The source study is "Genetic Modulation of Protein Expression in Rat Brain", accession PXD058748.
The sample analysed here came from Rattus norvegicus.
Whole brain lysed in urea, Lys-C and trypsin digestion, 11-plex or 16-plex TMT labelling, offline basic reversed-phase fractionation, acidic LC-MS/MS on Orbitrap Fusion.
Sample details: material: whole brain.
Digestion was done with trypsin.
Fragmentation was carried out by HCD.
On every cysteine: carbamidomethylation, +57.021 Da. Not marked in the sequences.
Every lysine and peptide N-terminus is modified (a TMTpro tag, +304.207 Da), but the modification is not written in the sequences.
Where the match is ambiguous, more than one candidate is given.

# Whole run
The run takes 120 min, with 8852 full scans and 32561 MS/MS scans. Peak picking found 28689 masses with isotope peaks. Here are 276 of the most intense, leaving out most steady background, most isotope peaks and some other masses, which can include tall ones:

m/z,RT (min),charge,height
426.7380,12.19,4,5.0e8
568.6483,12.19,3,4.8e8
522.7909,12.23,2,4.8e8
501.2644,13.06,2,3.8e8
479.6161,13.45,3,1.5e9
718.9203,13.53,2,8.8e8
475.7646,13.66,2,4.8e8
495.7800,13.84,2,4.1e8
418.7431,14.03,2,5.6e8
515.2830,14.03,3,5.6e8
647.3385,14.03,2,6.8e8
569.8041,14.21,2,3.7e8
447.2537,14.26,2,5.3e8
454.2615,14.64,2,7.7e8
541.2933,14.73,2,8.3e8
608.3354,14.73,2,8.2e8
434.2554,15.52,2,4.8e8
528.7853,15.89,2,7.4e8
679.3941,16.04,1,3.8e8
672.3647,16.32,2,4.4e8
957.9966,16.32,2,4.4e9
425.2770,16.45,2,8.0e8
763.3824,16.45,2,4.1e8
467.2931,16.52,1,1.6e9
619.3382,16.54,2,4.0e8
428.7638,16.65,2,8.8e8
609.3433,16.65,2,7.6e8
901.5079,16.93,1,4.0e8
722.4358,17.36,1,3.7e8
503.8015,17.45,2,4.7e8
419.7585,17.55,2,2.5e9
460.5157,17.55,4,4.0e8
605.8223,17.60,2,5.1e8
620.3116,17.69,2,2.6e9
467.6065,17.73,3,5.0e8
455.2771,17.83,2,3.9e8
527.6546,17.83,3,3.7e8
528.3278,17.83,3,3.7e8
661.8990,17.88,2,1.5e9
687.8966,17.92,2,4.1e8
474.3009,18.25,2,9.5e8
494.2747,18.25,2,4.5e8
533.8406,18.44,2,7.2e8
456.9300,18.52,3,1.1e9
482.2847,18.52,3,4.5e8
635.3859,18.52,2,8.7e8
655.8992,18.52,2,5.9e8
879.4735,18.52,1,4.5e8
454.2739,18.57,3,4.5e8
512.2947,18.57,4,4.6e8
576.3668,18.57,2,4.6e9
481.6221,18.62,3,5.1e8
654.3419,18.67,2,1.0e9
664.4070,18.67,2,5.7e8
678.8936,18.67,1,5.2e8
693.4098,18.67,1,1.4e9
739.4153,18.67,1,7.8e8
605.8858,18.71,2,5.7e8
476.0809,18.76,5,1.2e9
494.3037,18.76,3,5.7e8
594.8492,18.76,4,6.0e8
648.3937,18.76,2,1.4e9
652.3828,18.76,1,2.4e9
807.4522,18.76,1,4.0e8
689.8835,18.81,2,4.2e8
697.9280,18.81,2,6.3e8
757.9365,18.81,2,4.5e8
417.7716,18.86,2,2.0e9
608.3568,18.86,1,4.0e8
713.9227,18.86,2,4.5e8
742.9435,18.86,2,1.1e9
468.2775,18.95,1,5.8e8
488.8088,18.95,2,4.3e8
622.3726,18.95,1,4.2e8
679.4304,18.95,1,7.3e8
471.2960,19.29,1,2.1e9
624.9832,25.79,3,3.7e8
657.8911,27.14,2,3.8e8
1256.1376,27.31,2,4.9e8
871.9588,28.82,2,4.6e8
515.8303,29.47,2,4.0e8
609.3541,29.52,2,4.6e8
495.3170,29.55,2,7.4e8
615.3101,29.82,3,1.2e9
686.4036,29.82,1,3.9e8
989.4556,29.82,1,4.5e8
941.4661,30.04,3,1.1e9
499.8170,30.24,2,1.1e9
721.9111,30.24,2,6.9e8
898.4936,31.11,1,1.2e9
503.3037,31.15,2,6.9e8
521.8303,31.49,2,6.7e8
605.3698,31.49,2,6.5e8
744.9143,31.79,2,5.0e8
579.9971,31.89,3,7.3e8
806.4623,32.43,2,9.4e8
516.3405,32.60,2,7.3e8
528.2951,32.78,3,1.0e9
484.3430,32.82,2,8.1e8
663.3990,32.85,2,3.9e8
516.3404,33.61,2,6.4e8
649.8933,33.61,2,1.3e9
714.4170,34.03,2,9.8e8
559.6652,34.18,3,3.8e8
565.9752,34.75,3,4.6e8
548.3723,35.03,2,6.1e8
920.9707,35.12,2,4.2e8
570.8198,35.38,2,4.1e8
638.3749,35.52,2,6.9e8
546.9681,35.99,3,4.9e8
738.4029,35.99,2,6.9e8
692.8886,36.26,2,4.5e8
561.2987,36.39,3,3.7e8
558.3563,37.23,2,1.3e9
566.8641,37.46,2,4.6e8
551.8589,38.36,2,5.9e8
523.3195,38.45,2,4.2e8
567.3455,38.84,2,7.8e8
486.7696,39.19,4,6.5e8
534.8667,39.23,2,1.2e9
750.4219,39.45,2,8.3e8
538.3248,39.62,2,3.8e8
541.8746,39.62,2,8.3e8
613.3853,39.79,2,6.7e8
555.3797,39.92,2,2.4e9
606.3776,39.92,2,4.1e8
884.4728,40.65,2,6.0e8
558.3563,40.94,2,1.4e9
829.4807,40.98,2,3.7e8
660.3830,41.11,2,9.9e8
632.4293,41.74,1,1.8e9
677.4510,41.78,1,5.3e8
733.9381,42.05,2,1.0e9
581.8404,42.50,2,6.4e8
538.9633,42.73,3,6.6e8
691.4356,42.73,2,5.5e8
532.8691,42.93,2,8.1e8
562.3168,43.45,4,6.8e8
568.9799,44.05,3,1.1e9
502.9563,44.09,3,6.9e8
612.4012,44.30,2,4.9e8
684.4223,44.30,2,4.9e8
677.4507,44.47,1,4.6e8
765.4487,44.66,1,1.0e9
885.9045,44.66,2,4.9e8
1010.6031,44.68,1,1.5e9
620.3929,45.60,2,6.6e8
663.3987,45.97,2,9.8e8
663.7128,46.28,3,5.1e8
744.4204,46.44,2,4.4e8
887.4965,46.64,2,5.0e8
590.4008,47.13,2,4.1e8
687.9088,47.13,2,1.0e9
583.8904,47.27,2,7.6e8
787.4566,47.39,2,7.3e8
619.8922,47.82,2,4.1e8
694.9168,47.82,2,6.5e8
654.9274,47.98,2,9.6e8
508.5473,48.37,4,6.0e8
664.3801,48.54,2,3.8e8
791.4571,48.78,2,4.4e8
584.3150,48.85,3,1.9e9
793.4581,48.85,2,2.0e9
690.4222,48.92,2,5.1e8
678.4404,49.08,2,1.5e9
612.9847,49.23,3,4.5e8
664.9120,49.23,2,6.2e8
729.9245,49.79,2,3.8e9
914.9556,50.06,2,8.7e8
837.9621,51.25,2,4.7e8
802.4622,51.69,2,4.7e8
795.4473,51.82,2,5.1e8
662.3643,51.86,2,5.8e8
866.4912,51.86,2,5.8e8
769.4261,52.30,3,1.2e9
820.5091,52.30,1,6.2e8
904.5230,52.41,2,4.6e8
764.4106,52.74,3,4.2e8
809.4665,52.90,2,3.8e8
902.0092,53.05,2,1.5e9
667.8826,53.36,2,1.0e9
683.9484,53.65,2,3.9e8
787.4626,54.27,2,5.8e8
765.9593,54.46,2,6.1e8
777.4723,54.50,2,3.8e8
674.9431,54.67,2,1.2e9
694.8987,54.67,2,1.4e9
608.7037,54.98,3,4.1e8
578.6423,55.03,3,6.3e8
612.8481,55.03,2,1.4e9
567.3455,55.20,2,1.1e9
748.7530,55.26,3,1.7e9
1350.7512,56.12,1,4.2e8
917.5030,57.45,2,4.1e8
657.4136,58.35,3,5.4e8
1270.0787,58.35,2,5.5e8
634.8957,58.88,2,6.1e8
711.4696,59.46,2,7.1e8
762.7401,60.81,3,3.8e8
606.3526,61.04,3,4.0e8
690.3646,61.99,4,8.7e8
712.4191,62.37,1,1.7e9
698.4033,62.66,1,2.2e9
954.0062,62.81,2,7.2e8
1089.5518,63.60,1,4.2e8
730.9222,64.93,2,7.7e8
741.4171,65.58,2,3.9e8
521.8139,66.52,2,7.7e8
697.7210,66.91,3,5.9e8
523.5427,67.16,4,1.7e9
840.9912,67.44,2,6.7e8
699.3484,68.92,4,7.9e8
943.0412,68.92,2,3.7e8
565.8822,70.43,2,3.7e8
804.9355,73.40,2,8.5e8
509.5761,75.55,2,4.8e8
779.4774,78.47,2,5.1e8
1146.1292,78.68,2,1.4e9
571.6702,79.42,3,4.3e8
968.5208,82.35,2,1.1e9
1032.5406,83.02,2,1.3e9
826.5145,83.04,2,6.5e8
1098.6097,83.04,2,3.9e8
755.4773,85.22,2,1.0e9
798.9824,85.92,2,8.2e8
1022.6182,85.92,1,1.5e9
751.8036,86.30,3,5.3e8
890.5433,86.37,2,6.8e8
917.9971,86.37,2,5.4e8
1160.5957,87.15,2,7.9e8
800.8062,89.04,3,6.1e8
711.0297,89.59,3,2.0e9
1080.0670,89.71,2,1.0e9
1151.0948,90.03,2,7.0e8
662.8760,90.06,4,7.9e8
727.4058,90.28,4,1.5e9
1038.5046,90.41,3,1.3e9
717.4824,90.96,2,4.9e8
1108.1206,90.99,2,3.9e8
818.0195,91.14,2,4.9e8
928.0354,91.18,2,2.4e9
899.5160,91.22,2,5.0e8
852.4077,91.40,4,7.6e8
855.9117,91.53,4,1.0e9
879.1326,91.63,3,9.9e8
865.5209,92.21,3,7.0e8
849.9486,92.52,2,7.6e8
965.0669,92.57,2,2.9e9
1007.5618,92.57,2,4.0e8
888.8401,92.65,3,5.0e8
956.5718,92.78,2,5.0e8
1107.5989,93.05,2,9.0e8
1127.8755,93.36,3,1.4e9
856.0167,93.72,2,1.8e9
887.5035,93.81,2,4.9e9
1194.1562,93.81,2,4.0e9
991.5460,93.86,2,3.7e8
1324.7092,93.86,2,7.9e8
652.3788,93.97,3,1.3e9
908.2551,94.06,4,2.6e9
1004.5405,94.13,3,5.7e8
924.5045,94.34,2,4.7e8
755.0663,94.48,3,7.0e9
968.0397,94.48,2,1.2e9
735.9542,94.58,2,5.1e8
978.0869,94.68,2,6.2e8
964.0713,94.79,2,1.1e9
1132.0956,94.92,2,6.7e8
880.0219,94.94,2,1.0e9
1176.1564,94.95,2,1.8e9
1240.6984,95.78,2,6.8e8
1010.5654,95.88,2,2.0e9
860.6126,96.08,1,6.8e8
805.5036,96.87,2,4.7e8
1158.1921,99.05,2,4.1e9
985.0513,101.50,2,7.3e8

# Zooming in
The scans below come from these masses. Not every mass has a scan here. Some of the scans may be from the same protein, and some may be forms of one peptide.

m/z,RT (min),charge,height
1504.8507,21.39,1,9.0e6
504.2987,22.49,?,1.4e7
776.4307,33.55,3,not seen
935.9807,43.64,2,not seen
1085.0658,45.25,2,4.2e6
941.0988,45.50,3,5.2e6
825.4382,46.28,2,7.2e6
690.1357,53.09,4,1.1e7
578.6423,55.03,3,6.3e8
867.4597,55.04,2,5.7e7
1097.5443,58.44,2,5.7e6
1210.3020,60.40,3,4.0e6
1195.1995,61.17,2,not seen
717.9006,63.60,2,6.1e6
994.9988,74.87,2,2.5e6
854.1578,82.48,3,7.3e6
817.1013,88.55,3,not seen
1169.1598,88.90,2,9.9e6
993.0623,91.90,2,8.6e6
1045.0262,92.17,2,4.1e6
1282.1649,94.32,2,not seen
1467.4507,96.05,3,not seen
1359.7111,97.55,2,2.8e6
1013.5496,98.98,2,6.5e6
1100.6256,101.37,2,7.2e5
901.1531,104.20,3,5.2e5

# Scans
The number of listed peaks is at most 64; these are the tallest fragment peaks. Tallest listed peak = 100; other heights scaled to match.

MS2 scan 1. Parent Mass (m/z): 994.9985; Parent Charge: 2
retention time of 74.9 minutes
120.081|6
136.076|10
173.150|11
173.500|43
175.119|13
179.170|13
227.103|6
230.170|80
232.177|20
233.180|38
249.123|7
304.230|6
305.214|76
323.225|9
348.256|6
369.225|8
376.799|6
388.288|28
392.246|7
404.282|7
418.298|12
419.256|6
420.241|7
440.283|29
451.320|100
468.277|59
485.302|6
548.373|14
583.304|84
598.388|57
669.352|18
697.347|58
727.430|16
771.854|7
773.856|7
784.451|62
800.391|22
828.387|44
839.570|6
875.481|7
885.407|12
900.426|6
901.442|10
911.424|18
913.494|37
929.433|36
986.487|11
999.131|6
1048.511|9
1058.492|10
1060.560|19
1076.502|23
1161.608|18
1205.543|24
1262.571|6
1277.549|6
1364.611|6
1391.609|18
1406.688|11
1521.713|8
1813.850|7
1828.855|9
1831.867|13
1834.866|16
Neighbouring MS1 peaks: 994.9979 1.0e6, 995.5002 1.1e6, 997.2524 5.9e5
Fragment assignments: {"y1 +K": 451.320, "y2 +F": 598.388, "y3 +E": 727.430, "y4 +G": 784.451, "y5 +E": 913.494, "y6 +F": 1060.560, "y7 +T": 1161.608, "y9 +NM": 1406.688, "y10 +D": 1521.713, "b1 +Y": 468.277, "b2 +D": 583.304, "b3 +N": 697.347, "b4 +M": 828.387, "b5 +T": 929.433, "b6 +F": 1076.502, "b7 +E": 1205.543, "b8 +G": 1262.571, "b9 +E": 1391.609, "b5-H2O": 911.424, "b6-H2O": 1058.492, "a1": 440.283, "a3": 669.352, "a4": 800.391, "a5": 901.442, "a6": 1048.511, "precursor-NH3++": 986.487, "int(TF)": 249.123, "immonium F": 120.081, "immonium Y": 136.076, "whole tag": 305.214}
Best match: YDNMTFEGEFK
Reliability: firm
Also possible: none

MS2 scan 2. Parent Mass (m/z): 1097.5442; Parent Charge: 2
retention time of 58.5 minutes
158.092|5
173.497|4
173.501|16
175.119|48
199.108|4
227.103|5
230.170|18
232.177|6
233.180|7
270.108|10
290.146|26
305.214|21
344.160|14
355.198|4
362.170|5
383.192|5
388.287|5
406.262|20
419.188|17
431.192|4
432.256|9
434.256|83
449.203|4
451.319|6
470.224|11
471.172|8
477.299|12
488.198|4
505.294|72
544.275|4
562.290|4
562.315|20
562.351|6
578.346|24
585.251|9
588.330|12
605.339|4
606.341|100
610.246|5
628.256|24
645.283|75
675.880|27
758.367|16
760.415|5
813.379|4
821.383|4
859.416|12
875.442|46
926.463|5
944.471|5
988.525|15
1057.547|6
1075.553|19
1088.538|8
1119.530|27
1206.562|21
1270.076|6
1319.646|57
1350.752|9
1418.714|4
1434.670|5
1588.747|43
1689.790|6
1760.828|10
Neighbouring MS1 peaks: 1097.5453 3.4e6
Fragment assignments: {"y1 +R": 175.119, "y2 +D": 290.146, "y3 +E": 419.188, "y5 +PE": 645.283, "y6 +I": 758.367, "y7 +T": 859.416, "y9 +PY": 1119.530, "y10 +S": 1206.562, "y11 +I": 1319.646, "y12 +D": 1434.670, "y14 +PG": 1588.747, "y15 +T": 1689.790, "y16 +A": 1760.828, "b1 +E": 434.256, "b2 +A": 505.294, "b3 +T": 606.341, "b5 +PG": 760.415, "b6 +D": 875.442, "b7 +I": 988.525, "b8 +S": 1075.553, "y1-NH3": 158.092, "y5-NH3": 628.256, "b3-H2O": 588.330, "b8-H2O": 1057.547, "b11-H2O": 1418.714, "a1": 406.262, "a2": 477.299, "a3": 578.346, "precursor-H2O++": 1088.538, "int(TP)": 199.108, "int(PE)": 227.103, "int(PGD)": 270.108, "int(PYT-H2O)": 344.160, "int(PYT)": 362.170, "int(PGDI)": 383.192, "int(SPYT)": 449.203, "int(PGDIS)": 470.224, "int(PEED)": 471.172, "whole tag": 305.214}
Best match: EATPGDISPYTIPEEDR
Reliability: firm
Also possible: none

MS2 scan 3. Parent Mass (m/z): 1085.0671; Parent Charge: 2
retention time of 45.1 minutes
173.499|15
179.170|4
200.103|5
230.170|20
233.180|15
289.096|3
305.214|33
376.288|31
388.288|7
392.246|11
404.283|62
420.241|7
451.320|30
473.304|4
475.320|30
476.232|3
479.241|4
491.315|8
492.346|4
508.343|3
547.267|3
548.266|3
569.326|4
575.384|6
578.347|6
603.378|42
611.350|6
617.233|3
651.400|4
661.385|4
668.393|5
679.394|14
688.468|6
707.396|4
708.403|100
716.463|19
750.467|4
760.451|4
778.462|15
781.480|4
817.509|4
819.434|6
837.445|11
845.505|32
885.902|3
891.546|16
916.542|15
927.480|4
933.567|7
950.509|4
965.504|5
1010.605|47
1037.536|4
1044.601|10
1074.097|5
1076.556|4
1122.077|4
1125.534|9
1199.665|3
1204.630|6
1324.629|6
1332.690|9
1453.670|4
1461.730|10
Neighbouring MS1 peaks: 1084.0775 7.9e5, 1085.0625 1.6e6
Fragment assignments: {"y1 +K": 451.320, "y2 +C": 611.350, "y3 +P": 708.403, "y4 +E": 837.445, "y5 +Q": 965.504, "y6 +C": 1125.534, "y8 +AQ": 1324.629, "y9 +E": 1453.670, "b1 +V": 404.283, "b2 +A": 475.320, "b3 +Q": 603.378, "b4 +L": 716.463, "b5 +E": 845.505, "b6 +A": 916.542, "b7 +Q": 1044.601, "b8 +C": 1204.630, "b9 +Q": 1332.690, "b10 +E": 1461.730, "y4-H2O": 819.434, "a1": 376.288, "a3": 575.384, "a4": 688.468, "a5": 817.509, "precursor-NH3++": 1076.556, "int(AQ)": 200.103, "int(QC)": 289.096, "whole tag": 305.214}
Best match: VAQLEAQCQEPCK
Reliability: firm
Also possible: none

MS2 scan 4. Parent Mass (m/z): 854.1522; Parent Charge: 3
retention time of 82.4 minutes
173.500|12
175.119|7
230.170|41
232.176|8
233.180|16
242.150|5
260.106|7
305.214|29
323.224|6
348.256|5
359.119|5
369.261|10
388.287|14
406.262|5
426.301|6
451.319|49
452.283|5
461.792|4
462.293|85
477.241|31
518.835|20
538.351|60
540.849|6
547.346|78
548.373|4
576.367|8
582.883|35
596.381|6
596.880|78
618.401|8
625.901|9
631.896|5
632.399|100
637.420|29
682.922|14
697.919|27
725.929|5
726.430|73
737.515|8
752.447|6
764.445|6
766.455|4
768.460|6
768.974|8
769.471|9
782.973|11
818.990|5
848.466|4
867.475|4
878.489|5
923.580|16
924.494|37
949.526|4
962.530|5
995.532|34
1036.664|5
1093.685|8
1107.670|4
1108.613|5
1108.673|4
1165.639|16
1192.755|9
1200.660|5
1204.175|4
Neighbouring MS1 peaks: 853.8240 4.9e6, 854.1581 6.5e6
Fragment assignments: {"y1 +R": 175.119, "b1 +K": 737.515, "b1++": 369.261, "b3 +AD": 923.580, "b3++": 462.293, "b4 +L": 1036.664, "b4++": 518.835, "b5 +R": 1192.755, "b5++": 596.880, "b6-H2O++": 637.420, "precursor-NH3+++": 848.466, "whole tag": 305.214}
Best match: KADLRVFVSQCLCSLR
Reliability: fair
Also possible: none

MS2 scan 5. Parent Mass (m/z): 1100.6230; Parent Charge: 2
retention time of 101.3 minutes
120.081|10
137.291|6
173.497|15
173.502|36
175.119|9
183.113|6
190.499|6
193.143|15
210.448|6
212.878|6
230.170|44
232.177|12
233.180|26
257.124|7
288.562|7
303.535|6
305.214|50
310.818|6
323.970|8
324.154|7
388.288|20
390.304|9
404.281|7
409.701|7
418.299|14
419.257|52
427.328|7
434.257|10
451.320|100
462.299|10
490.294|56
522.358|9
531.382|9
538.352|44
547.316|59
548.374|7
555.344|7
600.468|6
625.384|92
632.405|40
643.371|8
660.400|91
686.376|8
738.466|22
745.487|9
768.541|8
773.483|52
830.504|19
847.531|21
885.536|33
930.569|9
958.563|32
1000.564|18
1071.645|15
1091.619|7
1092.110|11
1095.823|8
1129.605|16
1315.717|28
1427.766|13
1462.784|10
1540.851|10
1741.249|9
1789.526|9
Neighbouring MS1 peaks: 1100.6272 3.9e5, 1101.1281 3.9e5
Fragment assignments: {"y1 +K": 451.320, "y2 +S": 538.352, "y3 +S": 625.384, "y4 +I": 738.466, "y5 +F": 885.536, "y6 +D": 1000.564, "y7 +E": 1129.605, "y10 +GQL": 1427.766, "y11 +L": 1540.851, "b1 +N": 419.257, "b2 +A": 490.294, "b3 +G": 547.316, "b4 +L": 660.400, "b5 +L": 773.483, "b6 +G": 830.504, "b7 +Q": 958.563, "b8 +L": 1071.645, "b10 +ED": 1315.717, "b11 +F": 1462.784, "b4-NH3": 643.371, "a2": 462.299, "a4": 632.405, "a5": 745.487, "a7": 930.569, "precursor-H2O++": 1091.619, "precursor-NH3++": 1092.110, "immonium F": 120.081, "whole tag": 305.214}
Best match: NAGLLGQLEDFISSK
Reliability: firm
Also possible: none

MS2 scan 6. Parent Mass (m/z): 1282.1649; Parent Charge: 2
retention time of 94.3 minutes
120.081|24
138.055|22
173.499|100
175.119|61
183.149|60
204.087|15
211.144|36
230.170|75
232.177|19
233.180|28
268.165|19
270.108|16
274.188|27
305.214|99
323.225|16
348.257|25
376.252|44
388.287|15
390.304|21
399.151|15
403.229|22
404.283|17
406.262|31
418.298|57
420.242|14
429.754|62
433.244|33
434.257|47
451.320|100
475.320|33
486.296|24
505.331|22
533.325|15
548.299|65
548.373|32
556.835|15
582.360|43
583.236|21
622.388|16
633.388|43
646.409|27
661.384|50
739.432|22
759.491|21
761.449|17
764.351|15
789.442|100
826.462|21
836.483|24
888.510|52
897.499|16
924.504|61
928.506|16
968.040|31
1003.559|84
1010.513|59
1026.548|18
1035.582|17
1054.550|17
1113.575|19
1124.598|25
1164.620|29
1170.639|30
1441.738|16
Fragment assignments: {"y1 +K": 451.320, "y2 +M": 582.360, "y6": 1010.513, "b1 +E": 434.257, "b2 +N": 548.299, "b3 +I": 661.384, "b4 +Q": 789.442, "b5 +V": 888.510, "b6 +F": 1035.582, "b7 +E": 1164.620, "a1": 406.262, "a3": 633.388, "a4": 761.449, "immonium F": 120.081, "whole tag": 305.214}
Best match: ENIQVFEFELPSEDMK
Reliability: firm
Also possible: none

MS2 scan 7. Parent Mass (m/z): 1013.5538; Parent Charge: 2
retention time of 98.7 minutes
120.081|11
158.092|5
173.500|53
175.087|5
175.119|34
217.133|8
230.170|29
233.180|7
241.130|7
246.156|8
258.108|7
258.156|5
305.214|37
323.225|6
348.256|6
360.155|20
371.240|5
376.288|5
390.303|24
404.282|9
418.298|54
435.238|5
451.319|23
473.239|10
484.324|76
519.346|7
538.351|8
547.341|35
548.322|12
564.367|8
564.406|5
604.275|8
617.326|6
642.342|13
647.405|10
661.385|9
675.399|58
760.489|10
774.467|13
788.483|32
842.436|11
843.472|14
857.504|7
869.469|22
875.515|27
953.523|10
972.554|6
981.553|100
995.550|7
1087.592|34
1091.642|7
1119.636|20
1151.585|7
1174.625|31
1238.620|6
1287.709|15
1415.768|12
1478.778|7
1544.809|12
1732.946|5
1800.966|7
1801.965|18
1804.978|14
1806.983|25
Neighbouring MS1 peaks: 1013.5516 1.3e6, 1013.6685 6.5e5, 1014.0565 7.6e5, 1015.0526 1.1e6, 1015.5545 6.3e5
Fragment assignments: {"y1 +R": 175.119, "y3 +IM(ox)": 435.238, "y4 +L": 548.322, "y9": 1151.585, "y10 +S": 1238.620, "b1 +L": 418.298, "b2 +E": 547.341, "b3 +Q": 675.399, "b4 +I": 788.483, "b5 +S": 875.515, "b7 +PF": 1119.636, "b10 +PFD": 1478.778, "y1-NH3": 158.092, "y2-CH4SO": 258.156, "y3-CH4SO": 371.240, "y4-CH4SO": 484.324, "y7-CH4SO": 843.472, "y9-CH4SO": 1087.592, "y10-CH4SO": 1174.625, "y11-CH4SO": 1287.709, "y12-CH4SO": 1415.768, "y13-CH4SO": 1544.809, "b5-H2O": 857.504, "a1": 390.303, "a2": 519.346, "a3": 647.405, "a4": 760.489, "a7": 1091.642, "precursor-CH4SO++": 981.553, "int(PFD)": 360.155, "int(PFDL)": 473.239, "int(PFPFD)": 604.275, "immonium F": 120.081, "whole tag": 305.214}
Best match: LEQISPFPFDLIM(ox)R
Reliability: firm
Also possible: none

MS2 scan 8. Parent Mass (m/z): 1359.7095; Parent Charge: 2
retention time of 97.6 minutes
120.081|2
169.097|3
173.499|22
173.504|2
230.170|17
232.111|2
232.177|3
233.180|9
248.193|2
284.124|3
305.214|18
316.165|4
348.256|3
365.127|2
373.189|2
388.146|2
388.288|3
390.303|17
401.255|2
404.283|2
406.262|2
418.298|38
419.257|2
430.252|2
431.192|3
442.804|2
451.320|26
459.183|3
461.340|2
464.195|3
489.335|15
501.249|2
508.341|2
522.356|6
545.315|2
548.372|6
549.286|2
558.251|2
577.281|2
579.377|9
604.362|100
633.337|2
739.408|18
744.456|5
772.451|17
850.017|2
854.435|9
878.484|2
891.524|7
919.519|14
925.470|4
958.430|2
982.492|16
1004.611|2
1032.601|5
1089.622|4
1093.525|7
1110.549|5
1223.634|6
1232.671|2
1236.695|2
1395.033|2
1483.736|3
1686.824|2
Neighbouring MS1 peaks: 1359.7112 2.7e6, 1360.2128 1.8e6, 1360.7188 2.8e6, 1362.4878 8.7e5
Fragment assignments: {"y1 +K": 451.320, "y2 +A": 522.356, "y3 +G": 579.377, "y4 +C": 739.408, "y5 +D": 854.435, "y6 +A": 925.470, "y7 +G": 982.492, "y8 +Q": 1110.549, "y9 +L": 1223.634, "y13": 1686.824, "b1 +L": 418.298, "b2 +A": 489.335, "b3 +D": 604.362, "b5 +PA": 772.451, "b6 +F": 919.519, "b7 +I": 1032.601, "b8 +G": 1089.622, "b9 +F": 1236.695, "y8-NH3": 1093.525, "a1": 390.303, "a2": 461.340, "a5": 744.456, "a6": 891.524, "a7": 1004.611, "int(PA)": 169.097, "int(ADP)": 284.124, "int(PAF)": 316.165, "int(GFC)": 365.127, "int(CVL)": 373.189, "int(DPAF)": 431.192, "int(GFCV)": 464.195, "int(CVLQ)": 501.249, "int(PAFIGF)": 633.337, "immonium F": 120.081, "whole tag": 305.214}
Best match: LADPAFIGFCVLQGADCGAK
Reliability: firm
Also possible: none

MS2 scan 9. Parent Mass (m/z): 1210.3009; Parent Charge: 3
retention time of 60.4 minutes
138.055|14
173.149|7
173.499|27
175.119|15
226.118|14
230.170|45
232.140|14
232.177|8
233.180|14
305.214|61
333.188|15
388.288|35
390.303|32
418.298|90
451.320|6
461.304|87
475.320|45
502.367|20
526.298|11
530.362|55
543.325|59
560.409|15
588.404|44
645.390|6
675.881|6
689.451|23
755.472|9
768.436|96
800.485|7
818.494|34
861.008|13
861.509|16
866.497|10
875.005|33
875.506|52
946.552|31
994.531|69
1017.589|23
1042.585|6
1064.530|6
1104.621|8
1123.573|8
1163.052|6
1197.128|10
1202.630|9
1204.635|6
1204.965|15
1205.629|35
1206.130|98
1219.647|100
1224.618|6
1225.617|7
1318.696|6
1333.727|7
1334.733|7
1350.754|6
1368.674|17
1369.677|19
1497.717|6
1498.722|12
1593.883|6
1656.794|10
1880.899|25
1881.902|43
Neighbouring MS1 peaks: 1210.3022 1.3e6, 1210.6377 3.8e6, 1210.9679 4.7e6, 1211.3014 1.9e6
Fragment assignments: {"y1 +R": 175.119, "y2 +G": 232.140, "y3 +T": 333.188, "y5 +PL": 543.325, "y7 +PQ": 768.436, "y9 +PE": 994.531, "y10 +E": 1123.573, "y11 +T": 1224.618, "y13 +GS": 1368.674, "y14 +E": 1497.717, "y19": 1880.899, "y21++ +PK": 1205.629, "b1 +L": 418.298, "b2 +G": 475.320, "b3 +L": 588.404, "b4 +T": 689.451, "b5 +E": 818.494, "b6 +Q": 946.552, "b7 +A": 1017.589, "b8 +S": 1104.621, "b9 +D": 1219.647, "b11++ +PK": 875.005, "y5-NH3": 526.298, "b5-H2O": 800.485, "b9-NH3": 1202.630, "b11-NH3++": 866.497, "a1": 390.303, "a3": 560.409, "precursor-NH3+++": 1204.635, "int(PQ)": 226.118, "int(PK-CO)": 502.367, "int(PK)": 530.362, "int(DPK)": 645.390, "int(PKPGA)": 755.472, "whole tag": 305.214, "b11++ iso1": 875.506, "precursor-NH3+++ iso1": 1204.965, "y21++ iso1": 1206.130, "y11 iso1": 1225.617, "y13 iso1": 1369.677, "y19 iso1": 1881.902}
Best match: LGLTEQASDPKPGASAEGSTEPEPQPLTGR
Reliability: firm
Also possible: none

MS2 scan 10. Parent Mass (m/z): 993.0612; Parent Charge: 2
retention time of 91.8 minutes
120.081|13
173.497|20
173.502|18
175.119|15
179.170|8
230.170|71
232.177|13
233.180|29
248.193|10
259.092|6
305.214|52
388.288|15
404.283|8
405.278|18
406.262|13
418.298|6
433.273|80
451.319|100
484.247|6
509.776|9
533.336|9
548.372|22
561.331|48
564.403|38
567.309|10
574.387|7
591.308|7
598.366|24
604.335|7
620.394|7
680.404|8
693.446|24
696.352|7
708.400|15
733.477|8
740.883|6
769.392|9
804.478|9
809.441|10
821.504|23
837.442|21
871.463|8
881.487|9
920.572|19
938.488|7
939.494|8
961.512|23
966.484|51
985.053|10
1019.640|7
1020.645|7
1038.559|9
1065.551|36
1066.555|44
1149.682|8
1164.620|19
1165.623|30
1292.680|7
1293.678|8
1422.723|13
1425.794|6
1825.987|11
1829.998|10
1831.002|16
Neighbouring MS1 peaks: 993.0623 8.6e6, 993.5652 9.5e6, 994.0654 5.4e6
Fragment assignments: {"y1 +K": 451.319, "y2 +L": 564.403, "y3 +E": 693.446, "y4 +Q": 821.504, "y5 +V": 920.572, "y6 +V": 1019.640, "b1 +Q": 433.273, "b2 +Q": 561.331, "b3 +F": 708.400, "b4 +E": 837.442, "b5 +E": 966.484, "b6 +V": 1065.551, "b7 +V": 1164.620, "b8 +Q": 1292.680, "y4-NH3": 804.478, "a1": 405.278, "a2": 533.336, "a3": 680.404, "a5": 938.488, "int(EE)": 259.092, "immonium F": 120.081, "whole tag": 305.214, "a5 iso1": 939.494, "y6 iso1": 1020.645, "b6 iso1": 1066.555, "b8 iso1": 1293.678}
Best match: QQFEEVVQELK
Reliability: firm
Also possible: none

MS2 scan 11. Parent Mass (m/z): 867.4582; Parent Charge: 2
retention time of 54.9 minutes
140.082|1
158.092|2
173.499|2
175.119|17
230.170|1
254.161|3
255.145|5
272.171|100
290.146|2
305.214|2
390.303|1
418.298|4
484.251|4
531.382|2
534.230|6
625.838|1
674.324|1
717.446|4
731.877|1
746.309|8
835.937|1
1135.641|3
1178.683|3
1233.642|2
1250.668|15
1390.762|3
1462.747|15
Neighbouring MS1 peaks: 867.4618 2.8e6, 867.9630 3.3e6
Fragment assignments: {"y1 +R": 175.119, "y2 +P": 272.171, "y4 +PD": 484.251, "b1 +L": 418.298, "b2 +I": 531.382, "b4 +AD": 717.446, "b7 +FRD": 1135.641, "b8 +D": 1250.668, "b8++": 625.838, "b10 +PD": 1462.747, "b10++": 731.877, "y1-NH3": 158.092, "y2-H2O": 254.161, "y2-NH3": 255.145, "b8-NH3": 1233.642, "a1": 390.303, "int(DFRD)": 534.230, "whole tag": 305.214}
Best match: LIADFRDDPDPR
Reliability: firm
Also possible: none

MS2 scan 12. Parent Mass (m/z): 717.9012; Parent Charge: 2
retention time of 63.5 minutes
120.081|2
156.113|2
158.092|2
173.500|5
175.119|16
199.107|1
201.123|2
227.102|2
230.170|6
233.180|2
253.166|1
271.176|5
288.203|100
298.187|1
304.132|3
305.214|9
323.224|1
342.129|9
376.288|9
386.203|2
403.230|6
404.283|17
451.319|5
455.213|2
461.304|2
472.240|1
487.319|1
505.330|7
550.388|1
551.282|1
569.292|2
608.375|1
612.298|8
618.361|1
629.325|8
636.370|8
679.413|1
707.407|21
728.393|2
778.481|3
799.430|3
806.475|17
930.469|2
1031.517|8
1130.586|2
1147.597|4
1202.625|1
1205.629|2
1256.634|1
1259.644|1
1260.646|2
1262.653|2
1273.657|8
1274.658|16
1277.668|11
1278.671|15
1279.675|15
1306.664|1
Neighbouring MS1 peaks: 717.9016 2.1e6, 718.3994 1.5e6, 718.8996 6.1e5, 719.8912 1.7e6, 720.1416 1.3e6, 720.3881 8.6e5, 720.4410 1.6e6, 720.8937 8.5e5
Fragment assignments: {"y1 +R": 175.119, "y2 +L": 288.203, "y3 +D": 403.230, "y5 +PE": 629.325, "y6 +V": 728.393, "y7 +A": 799.430, "y8 +M": 930.469, "y9 +T": 1031.517, "b1 +V": 404.283, "b2 +T": 505.330, "b3 +M": 636.370, "b4 +A": 707.407, "b5 +V": 806.475, "b8 +PED": 1147.597, "y1-NH3": 158.092, "y2-NH3": 271.176, "y3-NH3": 386.203, "y5-NH3": 612.298, "b2-H2O": 487.319, "b3-H2O": 618.361, "a1": 376.288, "a3": 608.375, "a4": 679.413, "a5": 778.481, "int(PE-CO)": 199.107, "int(PE)": 227.102, "int(TMA)": 304.132, "int(PED)": 342.129, "int(PEDL)": 455.213, "whole tag": 305.214}
Best match: VTMAVPEDLR
Reliability: firm
Also possible: none

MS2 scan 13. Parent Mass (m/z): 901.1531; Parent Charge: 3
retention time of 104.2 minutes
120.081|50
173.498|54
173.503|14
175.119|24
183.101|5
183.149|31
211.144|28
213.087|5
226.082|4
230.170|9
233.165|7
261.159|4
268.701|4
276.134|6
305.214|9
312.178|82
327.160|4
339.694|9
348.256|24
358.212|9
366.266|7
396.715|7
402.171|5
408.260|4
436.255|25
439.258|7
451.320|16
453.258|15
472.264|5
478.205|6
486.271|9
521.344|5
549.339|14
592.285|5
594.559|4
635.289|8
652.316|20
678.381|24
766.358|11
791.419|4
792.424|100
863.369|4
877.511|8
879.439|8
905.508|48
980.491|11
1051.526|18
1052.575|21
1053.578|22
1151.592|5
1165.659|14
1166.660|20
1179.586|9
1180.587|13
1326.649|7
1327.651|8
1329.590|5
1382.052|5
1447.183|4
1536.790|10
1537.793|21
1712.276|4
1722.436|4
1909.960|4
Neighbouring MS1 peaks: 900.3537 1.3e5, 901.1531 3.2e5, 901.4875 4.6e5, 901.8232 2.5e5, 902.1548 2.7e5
Fragment assignments: {"y1 +R": 175.119, "y2 +H": 312.178, "y5 +PQD": 652.316, "y6 +N": 766.358, "y7 +I": 879.439, "y8 +T": 980.491, "y9 +A": 1051.526, "y10 +Q": 1179.586, "y11 +F": 1326.649, "y13 +PL": 1536.790, "b1 +M": 436.255, "b2 +L": 549.339, "b3 +E": 678.381, "b4 +N": 792.424, "b5 +I": 905.508, "b6 +F": 1052.575, "b7 +L": 1165.659, "y5-NH3": 635.289, "a1": 408.260, "a2": 521.344, "a5": 877.511, "int(LP-CO)": 183.149, "int(LP)": 211.144, "int(IF-CO)": 233.165, "int(IF)": 261.159, "int(FQ)": 276.134, "int(FLP)": 358.212, "int(PQDH)": 478.205, "int(PLFQ)": 486.271, "immonium F": 120.081, "whole tag": 305.214, "b6 iso1": 1053.578, "y10 iso1": 1180.587, "y11 iso1": 1327.651}
Best match: MLENIFLPLFQATINPQDHR
Reliability: firm
Also possible: none

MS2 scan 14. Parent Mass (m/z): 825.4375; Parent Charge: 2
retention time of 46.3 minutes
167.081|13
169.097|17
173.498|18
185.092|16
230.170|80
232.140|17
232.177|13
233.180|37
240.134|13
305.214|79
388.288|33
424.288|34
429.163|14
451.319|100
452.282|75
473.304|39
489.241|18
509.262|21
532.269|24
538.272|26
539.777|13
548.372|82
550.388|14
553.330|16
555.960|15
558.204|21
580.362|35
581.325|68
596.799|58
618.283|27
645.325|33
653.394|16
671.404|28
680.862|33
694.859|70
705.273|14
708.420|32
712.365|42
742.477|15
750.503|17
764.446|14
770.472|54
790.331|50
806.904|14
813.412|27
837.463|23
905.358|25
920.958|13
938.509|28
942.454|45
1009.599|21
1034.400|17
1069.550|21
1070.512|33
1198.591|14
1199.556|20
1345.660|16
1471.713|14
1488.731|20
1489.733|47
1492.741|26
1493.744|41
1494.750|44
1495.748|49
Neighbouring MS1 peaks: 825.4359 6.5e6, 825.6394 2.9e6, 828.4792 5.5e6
Fragment assignments: {"y1 +K": 451.319, "y2 +E": 580.362, "y3 +Q": 708.420, "y4 +E": 837.463, "y5 +T": 938.509, "y6 +M": 1069.550, "y7 +E": 1198.591, "b1 +F": 452.282, "b2 +E": 581.325, "b3 +M": 712.365, "b4 +T": 813.412, "b5 +E": 942.454, "b6 +Q": 1070.512, "b7 +E": 1199.556, "a1": 424.288, "a2": 553.330, "whole tag": 305.214}
Best match: FEMTEQEK
Reliability: firm
Also possible: none

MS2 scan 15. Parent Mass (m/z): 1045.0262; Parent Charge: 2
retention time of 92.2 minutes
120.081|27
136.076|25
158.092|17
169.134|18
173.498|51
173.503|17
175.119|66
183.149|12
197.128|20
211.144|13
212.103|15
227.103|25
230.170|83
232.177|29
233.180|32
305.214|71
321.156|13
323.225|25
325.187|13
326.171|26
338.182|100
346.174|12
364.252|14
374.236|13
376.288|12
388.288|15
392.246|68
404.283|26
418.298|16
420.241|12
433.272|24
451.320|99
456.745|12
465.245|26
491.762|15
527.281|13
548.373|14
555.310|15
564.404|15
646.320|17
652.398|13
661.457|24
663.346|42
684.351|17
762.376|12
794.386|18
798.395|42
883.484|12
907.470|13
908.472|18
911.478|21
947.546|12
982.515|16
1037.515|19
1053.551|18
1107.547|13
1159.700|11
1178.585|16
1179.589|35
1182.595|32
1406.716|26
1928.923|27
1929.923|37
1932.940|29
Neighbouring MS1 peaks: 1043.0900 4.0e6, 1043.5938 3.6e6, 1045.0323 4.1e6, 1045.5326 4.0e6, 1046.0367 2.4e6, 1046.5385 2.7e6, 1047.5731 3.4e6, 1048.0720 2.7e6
Fragment assignments: {"y1 +R": 175.119, "y2 +Y": 338.182, "y5 +PVE": 663.346, "y6 +M": 794.386, "y7 +I": 907.470, "y9 +AE": 1107.547, "y10 +A": 1178.585, "b1 +S": 392.246, "b2 +Y": 555.310, "b3 +E": 684.351, "b4 +N": 798.395, "b5 +L": 911.478, "b6 +A": 982.515, "b7 +A": 1053.551, "b8 +E": 1182.595, "y1-NH3": 158.092, "y2-NH3": 321.156, "y5-NH3": 646.320, "a1": 364.252, "a5": 883.484, "int(PVE)": 326.171, "immonium Y": 136.076, "whole tag": 305.214}
Best match: SYENLAAEIMPVEYR
Reliability: good
Also possible: none

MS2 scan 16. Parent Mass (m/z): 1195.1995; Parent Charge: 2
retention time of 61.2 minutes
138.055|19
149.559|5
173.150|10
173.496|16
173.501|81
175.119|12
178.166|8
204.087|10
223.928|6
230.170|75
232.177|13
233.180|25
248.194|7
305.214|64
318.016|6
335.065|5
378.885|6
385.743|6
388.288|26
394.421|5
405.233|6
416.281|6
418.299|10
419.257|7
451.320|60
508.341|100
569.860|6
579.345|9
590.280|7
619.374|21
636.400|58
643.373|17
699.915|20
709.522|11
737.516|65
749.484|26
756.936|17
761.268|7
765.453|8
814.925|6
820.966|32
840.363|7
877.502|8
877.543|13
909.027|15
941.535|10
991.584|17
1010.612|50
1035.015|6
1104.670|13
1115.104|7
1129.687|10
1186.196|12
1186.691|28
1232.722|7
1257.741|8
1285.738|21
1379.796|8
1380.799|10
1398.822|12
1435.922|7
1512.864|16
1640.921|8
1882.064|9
Fragment assignments: {"y1 +K": 451.320, "y2 +G": 508.341, "y3 +Q": 636.400, "y4 +L": 749.484, "y5 +Q": 877.543, "y6 +N": 991.584, "y7 +L": 1104.670, "y8 +Q": 1232.722, "y9 +F": 1379.796, "b1 +K": 737.516, "b4 +GTD": 1010.612, "b6 +FQ": 1285.738, "b6++": 643.373, "b7 +L": 1398.822, "b7++": 699.915, "b8 +N": 1512.864, "b8++": 756.936, "b9 +Q": 1640.921, "b9++": 820.966, "b10++ +L": 877.502, "b11 +Q": 1882.064, "b11++": 941.535, "y3-NH3": 619.374, "a1": 709.522, "a6": 1257.741, "precursor-H2O++": 1186.196, "precursor-NH3++": 1186.691, "whole tag": 305.214, "y9 iso1": 1380.799}
Best match: KGTDFQLNQLQGK
Reliability: firm
Also possible: none

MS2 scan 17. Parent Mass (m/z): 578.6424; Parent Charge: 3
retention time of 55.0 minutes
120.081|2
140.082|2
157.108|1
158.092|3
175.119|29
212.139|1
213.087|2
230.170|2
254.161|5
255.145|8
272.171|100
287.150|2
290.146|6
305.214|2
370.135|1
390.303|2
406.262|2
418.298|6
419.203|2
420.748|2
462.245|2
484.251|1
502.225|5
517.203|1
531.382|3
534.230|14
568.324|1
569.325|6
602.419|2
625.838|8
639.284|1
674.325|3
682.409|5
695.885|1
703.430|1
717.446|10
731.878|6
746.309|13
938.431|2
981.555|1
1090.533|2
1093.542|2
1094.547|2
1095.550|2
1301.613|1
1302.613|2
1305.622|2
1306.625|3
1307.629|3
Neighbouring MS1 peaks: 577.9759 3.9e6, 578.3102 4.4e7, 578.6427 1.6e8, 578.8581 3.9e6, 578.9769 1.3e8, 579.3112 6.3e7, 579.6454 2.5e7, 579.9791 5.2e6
Same neutral mass as scan 11, in a different charge state and at about the same time. Recurring here: that scan's b1, b2, b4, b8++, b10++, y1, y2 and y4.
Fragment assignments: {"y1 +R": 175.119, "y2 +P": 272.171, "y4 +PD": 484.251, "b1 +L": 418.298, "b2 +I": 531.382, "b3 +A": 602.419, "b4 +D": 717.446, "b7++ +FRD": 568.324, "b8++ +D": 625.838, "b10++ +PD": 731.878, "y1-H2O": 157.108, "y1-NH3": 158.092, "y2-H2O": 254.161, "y2-NH3": 255.145, "a1": 390.303, "int(DP)": 213.087, "int(DFR)": 419.203, "int(DFRD)": 534.230, "immonium F": 120.081, "whole tag": 305.214}
Best match: LIADFRDDPDPR
Reliability: firm
Also possible: none

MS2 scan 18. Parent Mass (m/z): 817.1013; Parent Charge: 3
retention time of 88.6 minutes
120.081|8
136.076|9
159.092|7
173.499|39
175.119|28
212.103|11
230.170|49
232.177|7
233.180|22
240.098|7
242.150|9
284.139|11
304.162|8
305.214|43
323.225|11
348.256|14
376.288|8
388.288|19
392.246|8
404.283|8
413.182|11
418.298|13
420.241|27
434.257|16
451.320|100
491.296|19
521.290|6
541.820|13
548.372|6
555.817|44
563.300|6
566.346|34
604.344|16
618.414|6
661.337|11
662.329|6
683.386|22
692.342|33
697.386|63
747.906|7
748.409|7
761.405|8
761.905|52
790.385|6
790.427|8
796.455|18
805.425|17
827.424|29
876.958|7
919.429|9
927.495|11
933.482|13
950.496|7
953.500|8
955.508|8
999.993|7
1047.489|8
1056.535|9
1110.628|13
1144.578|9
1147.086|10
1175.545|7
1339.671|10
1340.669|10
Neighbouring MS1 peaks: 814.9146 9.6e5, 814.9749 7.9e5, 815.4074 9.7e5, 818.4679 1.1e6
Fragment assignments: {"y1 +K": 451.320, "y2 +D": 566.346, "y3 +M": 697.386, "y4 +V": 796.455, "y5 +M": 927.495, "y6 +E": 1056.535, "y8 +PW": 1339.671, "b1 +D": 420.241, "b3++ +KE": 491.296, "b4 +E": 1110.628, "b4++": 555.817, "b5++ +P": 604.344, "b7++ +WE": 761.905, "b8++ +M": 827.424, "b9++ +V": 876.958, "b11++ +MD": 999.993, "y8-H2O++": 661.337, "b10-H2O++": 933.482, "a1": 392.246, "int(PW)": 284.139, "int(EPW)": 413.182, "immonium W": 159.092, "whole tag": 305.214, "y8 iso1": 1340.669}
Best match: DKEEPWEMVMDK
Reliability: firm
Also possible: none

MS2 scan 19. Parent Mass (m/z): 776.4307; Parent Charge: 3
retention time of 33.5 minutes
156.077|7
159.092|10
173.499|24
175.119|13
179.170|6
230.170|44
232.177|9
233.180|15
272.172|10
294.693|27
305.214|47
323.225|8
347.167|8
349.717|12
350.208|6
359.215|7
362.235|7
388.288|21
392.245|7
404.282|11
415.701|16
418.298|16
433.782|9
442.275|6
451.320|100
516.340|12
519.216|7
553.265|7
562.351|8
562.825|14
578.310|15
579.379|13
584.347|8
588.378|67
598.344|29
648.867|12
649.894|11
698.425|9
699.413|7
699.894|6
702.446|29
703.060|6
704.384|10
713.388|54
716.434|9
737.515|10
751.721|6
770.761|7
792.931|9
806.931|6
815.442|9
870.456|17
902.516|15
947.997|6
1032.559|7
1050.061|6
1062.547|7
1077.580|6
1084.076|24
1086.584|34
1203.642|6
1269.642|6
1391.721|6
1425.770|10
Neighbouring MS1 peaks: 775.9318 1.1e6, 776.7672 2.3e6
Fragment assignments: {"y1 +K": 451.320, "y2 +H": 588.378, "y2++": 294.693, "y3 +Q": 716.434, "y4 +W": 902.516, "y7 +ATE": 1203.642, "b1 +K": 737.515, "b2++ +E": 433.782, "b4++ +EE": 562.825, "b5++ +A": 598.344, "b6++ +T": 648.867, "b7 +E": 1425.770, "b7++": 713.388, "b9++ +WQ": 870.456, "y3-H2O": 698.425, "y3-NH3": 699.413, "y3-NH3++": 350.208, "b7-H2O++": 704.384, "precursor-NH3+++": 770.761, "immonium W": 159.092, "whole tag": 305.214}
Best match: KEEEATEWQHK
Reliability: firm
Also possible: none

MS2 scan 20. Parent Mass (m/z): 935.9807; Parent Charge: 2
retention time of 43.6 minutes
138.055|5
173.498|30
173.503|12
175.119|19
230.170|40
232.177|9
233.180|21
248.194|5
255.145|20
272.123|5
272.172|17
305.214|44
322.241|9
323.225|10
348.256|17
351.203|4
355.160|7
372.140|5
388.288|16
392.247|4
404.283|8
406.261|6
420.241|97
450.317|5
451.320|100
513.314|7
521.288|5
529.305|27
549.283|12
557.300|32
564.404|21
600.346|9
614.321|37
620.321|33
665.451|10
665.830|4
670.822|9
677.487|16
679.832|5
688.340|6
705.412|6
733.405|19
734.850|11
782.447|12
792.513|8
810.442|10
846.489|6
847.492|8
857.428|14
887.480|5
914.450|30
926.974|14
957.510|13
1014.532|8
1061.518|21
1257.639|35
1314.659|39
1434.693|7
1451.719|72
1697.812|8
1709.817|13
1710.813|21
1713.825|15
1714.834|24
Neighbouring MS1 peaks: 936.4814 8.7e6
Fragment assignments: {"y1 +R": 175.119, "y2 +P": 272.172, "y4 +QL": 513.314, "y5 +S": 600.346, "y7 +PC": 857.428, "y8 +G": 914.450, "y9 +F": 1061.518, "y11 +PV": 1257.639, "y12 +G": 1314.659, "y13 +H": 1451.719, "b1 +D": 420.241, "b2 +H": 557.300, "b3 +G": 614.321, "b5 +PV": 810.442, "b6 +F": 957.510, "b7 +G": 1014.532, "b10++ +PCS": 679.832, "y2-NH3": 255.145, "y11-H2O++": 620.321, "y13-NH3": 1434.693, "b10-H2O++": 670.822, "b11-H2O++": 734.850, "a1": 392.247, "a2": 529.305, "a5": 782.447, "precursor-H2O++": 926.974, "whole tag": 305.214}
Best match: DHGPVFGPCSQLPR
Reliability: firm
Also possible: none

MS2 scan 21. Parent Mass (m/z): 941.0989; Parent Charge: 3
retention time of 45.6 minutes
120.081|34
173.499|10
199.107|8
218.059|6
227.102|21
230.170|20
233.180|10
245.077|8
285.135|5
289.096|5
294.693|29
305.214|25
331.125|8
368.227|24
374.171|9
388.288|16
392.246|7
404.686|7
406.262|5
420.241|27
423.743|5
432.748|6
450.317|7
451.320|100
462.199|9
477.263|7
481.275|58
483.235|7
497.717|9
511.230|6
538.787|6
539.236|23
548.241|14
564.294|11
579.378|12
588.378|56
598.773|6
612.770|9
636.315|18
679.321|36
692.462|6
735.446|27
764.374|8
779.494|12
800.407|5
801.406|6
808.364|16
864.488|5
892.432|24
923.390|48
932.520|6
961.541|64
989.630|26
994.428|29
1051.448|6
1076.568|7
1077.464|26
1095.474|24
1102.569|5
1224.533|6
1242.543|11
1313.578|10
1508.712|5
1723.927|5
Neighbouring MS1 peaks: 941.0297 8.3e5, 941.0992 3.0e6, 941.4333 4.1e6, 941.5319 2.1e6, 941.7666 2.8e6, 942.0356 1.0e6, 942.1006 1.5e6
Fragment assignments: {"y1 +K": 451.320, "y2 +H": 588.378, "y2++": 294.693, "y3 +F": 735.446, "y3++": 368.227, "y4 +E": 864.488, "y4++": 432.748, "y5 +P": 961.541, "y5++": 481.275, "y6 +D": 1076.568, "y6++": 538.787, "y10": 1508.712, "b1 +D": 420.241, "b2 +G": 477.263, "b3 +S": 564.294, "b4 +D": 679.321, "b5 +E": 808.364, "b6 +D": 923.390, "b7 +A": 994.428, "b8 +T": 1095.474, "b9 +F": 1242.543, "b10 +A": 1313.578, "y4-H2O++": 423.743, "b8-H2O": 1077.464, "b9-H2O": 1224.533, "a1": 392.246, "int(PE-CO)": 199.107, "int(GC)": 218.059, "int(PE)": 227.102, "int(DE)": 245.077, "int(FH)": 285.135, "int(AGC)": 289.096, "int(SQD)": 331.125, "int(PEF)": 374.171, "int(PEFH)": 511.230, "immonium F": 120.081, "whole tag": 305.214}
Best match: DGSDEDATFAGCSQDPEFHK
Reliability: firm
Also possible: none
Likely interfering peptide: SEDQQPLSLQK/2 at m/z 941.03, with y2 579.378, b3 636.315, y3 692.462, b4 764.374, y4 779.494, b5 892.432, y6 989.630, b7 1102.569

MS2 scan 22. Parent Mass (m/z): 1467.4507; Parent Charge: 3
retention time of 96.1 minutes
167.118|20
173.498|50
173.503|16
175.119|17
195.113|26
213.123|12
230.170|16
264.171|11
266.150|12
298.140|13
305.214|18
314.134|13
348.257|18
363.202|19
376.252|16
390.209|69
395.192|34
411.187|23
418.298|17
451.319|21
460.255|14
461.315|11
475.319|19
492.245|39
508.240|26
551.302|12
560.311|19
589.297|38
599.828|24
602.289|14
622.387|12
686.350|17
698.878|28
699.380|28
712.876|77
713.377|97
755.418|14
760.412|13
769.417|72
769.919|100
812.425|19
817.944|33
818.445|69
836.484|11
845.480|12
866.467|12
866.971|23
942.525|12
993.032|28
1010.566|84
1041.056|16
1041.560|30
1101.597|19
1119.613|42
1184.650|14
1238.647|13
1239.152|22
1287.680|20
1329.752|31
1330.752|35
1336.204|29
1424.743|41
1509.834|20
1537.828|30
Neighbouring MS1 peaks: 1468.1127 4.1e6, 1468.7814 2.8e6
Fragment assignments: {"y1 +R": 175.119, "y4 +GSA": 390.209, "y6 +PD": 602.289, "y8 +PL": 812.425, "y11 +PPL": 1119.613, "y11++": 560.311, "y13 +PL": 1329.752, "y20++": 1041.056, "b1 +R": 461.315, "b5": 845.480, "b8 +QAG": 1101.597, "b8++": 551.302, "b9++ +P": 599.828, "b11 +PE": 1424.743, "b11++": 712.876, "b12 +L": 1537.828, "b12++": 769.417, "b13++ +P": 817.944, "b14++ +P": 866.467, "b12-H2O++": 760.412, "a12": 1509.834, "int(PPA)": 266.150, "int(PAE)": 298.140, "int(PTD)": 314.134, "int(PPPA)": 363.202, "int(PPAE)": 395.192, "int(PPTD)": 411.187, "int(PPPPA)": 460.255, "int(PPPAE)": 492.245, "int(PPPTD)": 508.240, "int(PPPPAE)": 589.297, "whole tag": 305.214, "b11++ iso1": 713.377, "b12++ iso1": 769.919, "b14++ iso1": 866.971, "y20++ iso1": 1041.560, "y13 iso1": 1330.752}
Best match: RPASEQAGPPELPPPPPPAEPPPTDLMPLPPLPLPDGSAR
Reliability: good
Also possible: none

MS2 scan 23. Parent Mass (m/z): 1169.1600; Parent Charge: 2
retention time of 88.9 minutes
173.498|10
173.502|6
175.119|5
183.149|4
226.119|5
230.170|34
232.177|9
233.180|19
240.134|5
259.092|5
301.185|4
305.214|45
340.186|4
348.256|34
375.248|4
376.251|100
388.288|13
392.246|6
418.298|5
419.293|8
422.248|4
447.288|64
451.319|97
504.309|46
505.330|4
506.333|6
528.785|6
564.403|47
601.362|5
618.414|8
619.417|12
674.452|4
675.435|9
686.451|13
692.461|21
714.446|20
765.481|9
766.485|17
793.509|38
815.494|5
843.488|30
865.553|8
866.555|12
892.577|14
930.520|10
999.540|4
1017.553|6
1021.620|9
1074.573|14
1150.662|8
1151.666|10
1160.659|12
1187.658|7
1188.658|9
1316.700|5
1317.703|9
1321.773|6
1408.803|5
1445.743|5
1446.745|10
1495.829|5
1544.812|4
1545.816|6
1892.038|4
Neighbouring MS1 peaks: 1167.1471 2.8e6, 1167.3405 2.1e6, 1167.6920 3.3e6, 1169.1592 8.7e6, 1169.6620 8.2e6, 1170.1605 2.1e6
Fragment assignments: {"y1 +K": 451.319, "y2 +L": 564.403, "y3 +Q": 692.461, "y4 +T": 793.509, "y5 +V": 892.577, "y6 +E": 1021.620, "y7 +E": 1150.662, "b1 +A": 376.251, "b2 +A": 447.288, "b3 +G": 504.309, "b4 +P": 601.362, "b5 +L": 714.446, "b6 +E": 843.488, "b7 +S": 930.520, "b8 +S": 1017.553, "b9 +G": 1074.573, "b10 +I": 1187.658, "b11 +E": 1316.700, "b12 +E": 1445.743, "b13 +V": 1544.812, "y3-H2O": 674.452, "y3-NH3": 675.435, "b8-H2O": 999.540, "a1": 348.256, "a2": 419.293, "a5": 686.451, "a6": 815.494, "int(AGP)": 226.119, "int(EE)": 259.092, "int(PLE)": 340.186, "whole tag": 305.214, "y7 iso1": 1151.666, "b10 iso1": 1188.658, "b13 iso1": 1545.816}
Best match: AAGPLESSGIEEVTQLK
Reliability: firm
Also possible: none

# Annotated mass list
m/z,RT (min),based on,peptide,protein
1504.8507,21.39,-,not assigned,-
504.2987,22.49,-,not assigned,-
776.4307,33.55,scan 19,KEEEATEWQHK,Rdx
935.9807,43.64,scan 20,DHGPVFGPCSQLPR,Rlbp1
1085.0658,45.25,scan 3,VAQLEAQCQEPCK,Fgg
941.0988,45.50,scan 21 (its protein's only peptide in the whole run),DGSDEDATFAGCSQDPEFHK,Sorl1 (rests on one peptide)
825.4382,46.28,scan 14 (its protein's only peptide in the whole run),FEMTEQEK,Slmap (rests on one peptide)
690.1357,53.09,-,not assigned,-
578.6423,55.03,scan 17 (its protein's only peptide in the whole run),LIADFRDDPDPR,Got1 (rests on one peptide)
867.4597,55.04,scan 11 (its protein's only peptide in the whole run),LIADFRDDPDPR,Got1 (rests on one peptide)
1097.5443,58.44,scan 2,EATPGDISPYTIPEEDR,Ipo7
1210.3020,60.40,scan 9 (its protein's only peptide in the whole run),LGLTEQASDPKPGASAEGSTEPEPQPLTGR,Terf2ip (rests on one peptide)
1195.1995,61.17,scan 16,KGTDFQLNQLQGK,Tf
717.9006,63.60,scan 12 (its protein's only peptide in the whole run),VTMAVPEDLR,Fxr2 (rests on one peptide)
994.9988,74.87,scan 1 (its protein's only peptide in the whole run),YDNMTFEGEFK,Morn4 (rests on one peptide)
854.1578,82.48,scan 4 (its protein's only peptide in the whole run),KADLRVFVSQCLCSLR (uncertain),"Kif11, if the peptide is right (rests on one peptide)"
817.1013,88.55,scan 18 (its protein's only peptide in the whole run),DKEEPWEMVMDK,Stard7 (rests on one peptide)
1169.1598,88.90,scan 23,AAGPLESSGIEEVTQLK,Rrbp1
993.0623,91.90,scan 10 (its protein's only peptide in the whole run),QQFEEVVQELK,Plekhd1 (rests on one peptide)
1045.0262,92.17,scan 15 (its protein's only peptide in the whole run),SYENLAAEIMPVEYR,Hook1 (rests on one peptide)
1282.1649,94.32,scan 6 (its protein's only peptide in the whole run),ENIQVFEFELPSEDMK,Akr1c19 (rests on one peptide)
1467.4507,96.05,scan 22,RPASEQAGPPELPPPPPPAEPPPTDLMPLPPLPLPDGSAR,Caskin1
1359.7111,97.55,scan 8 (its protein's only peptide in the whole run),LADPAFIGFCVLQGADCGAK,Uap1l1 (rests on one peptide)
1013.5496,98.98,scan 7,LEQISPFPFDLIM(ox)R,Ogdhl
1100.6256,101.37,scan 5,NAGLLGQLEDFISSK,Kndc1
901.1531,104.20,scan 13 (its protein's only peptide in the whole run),MLENIFLPLFQATINPQDHR,Ampd3 (rests on one peptide)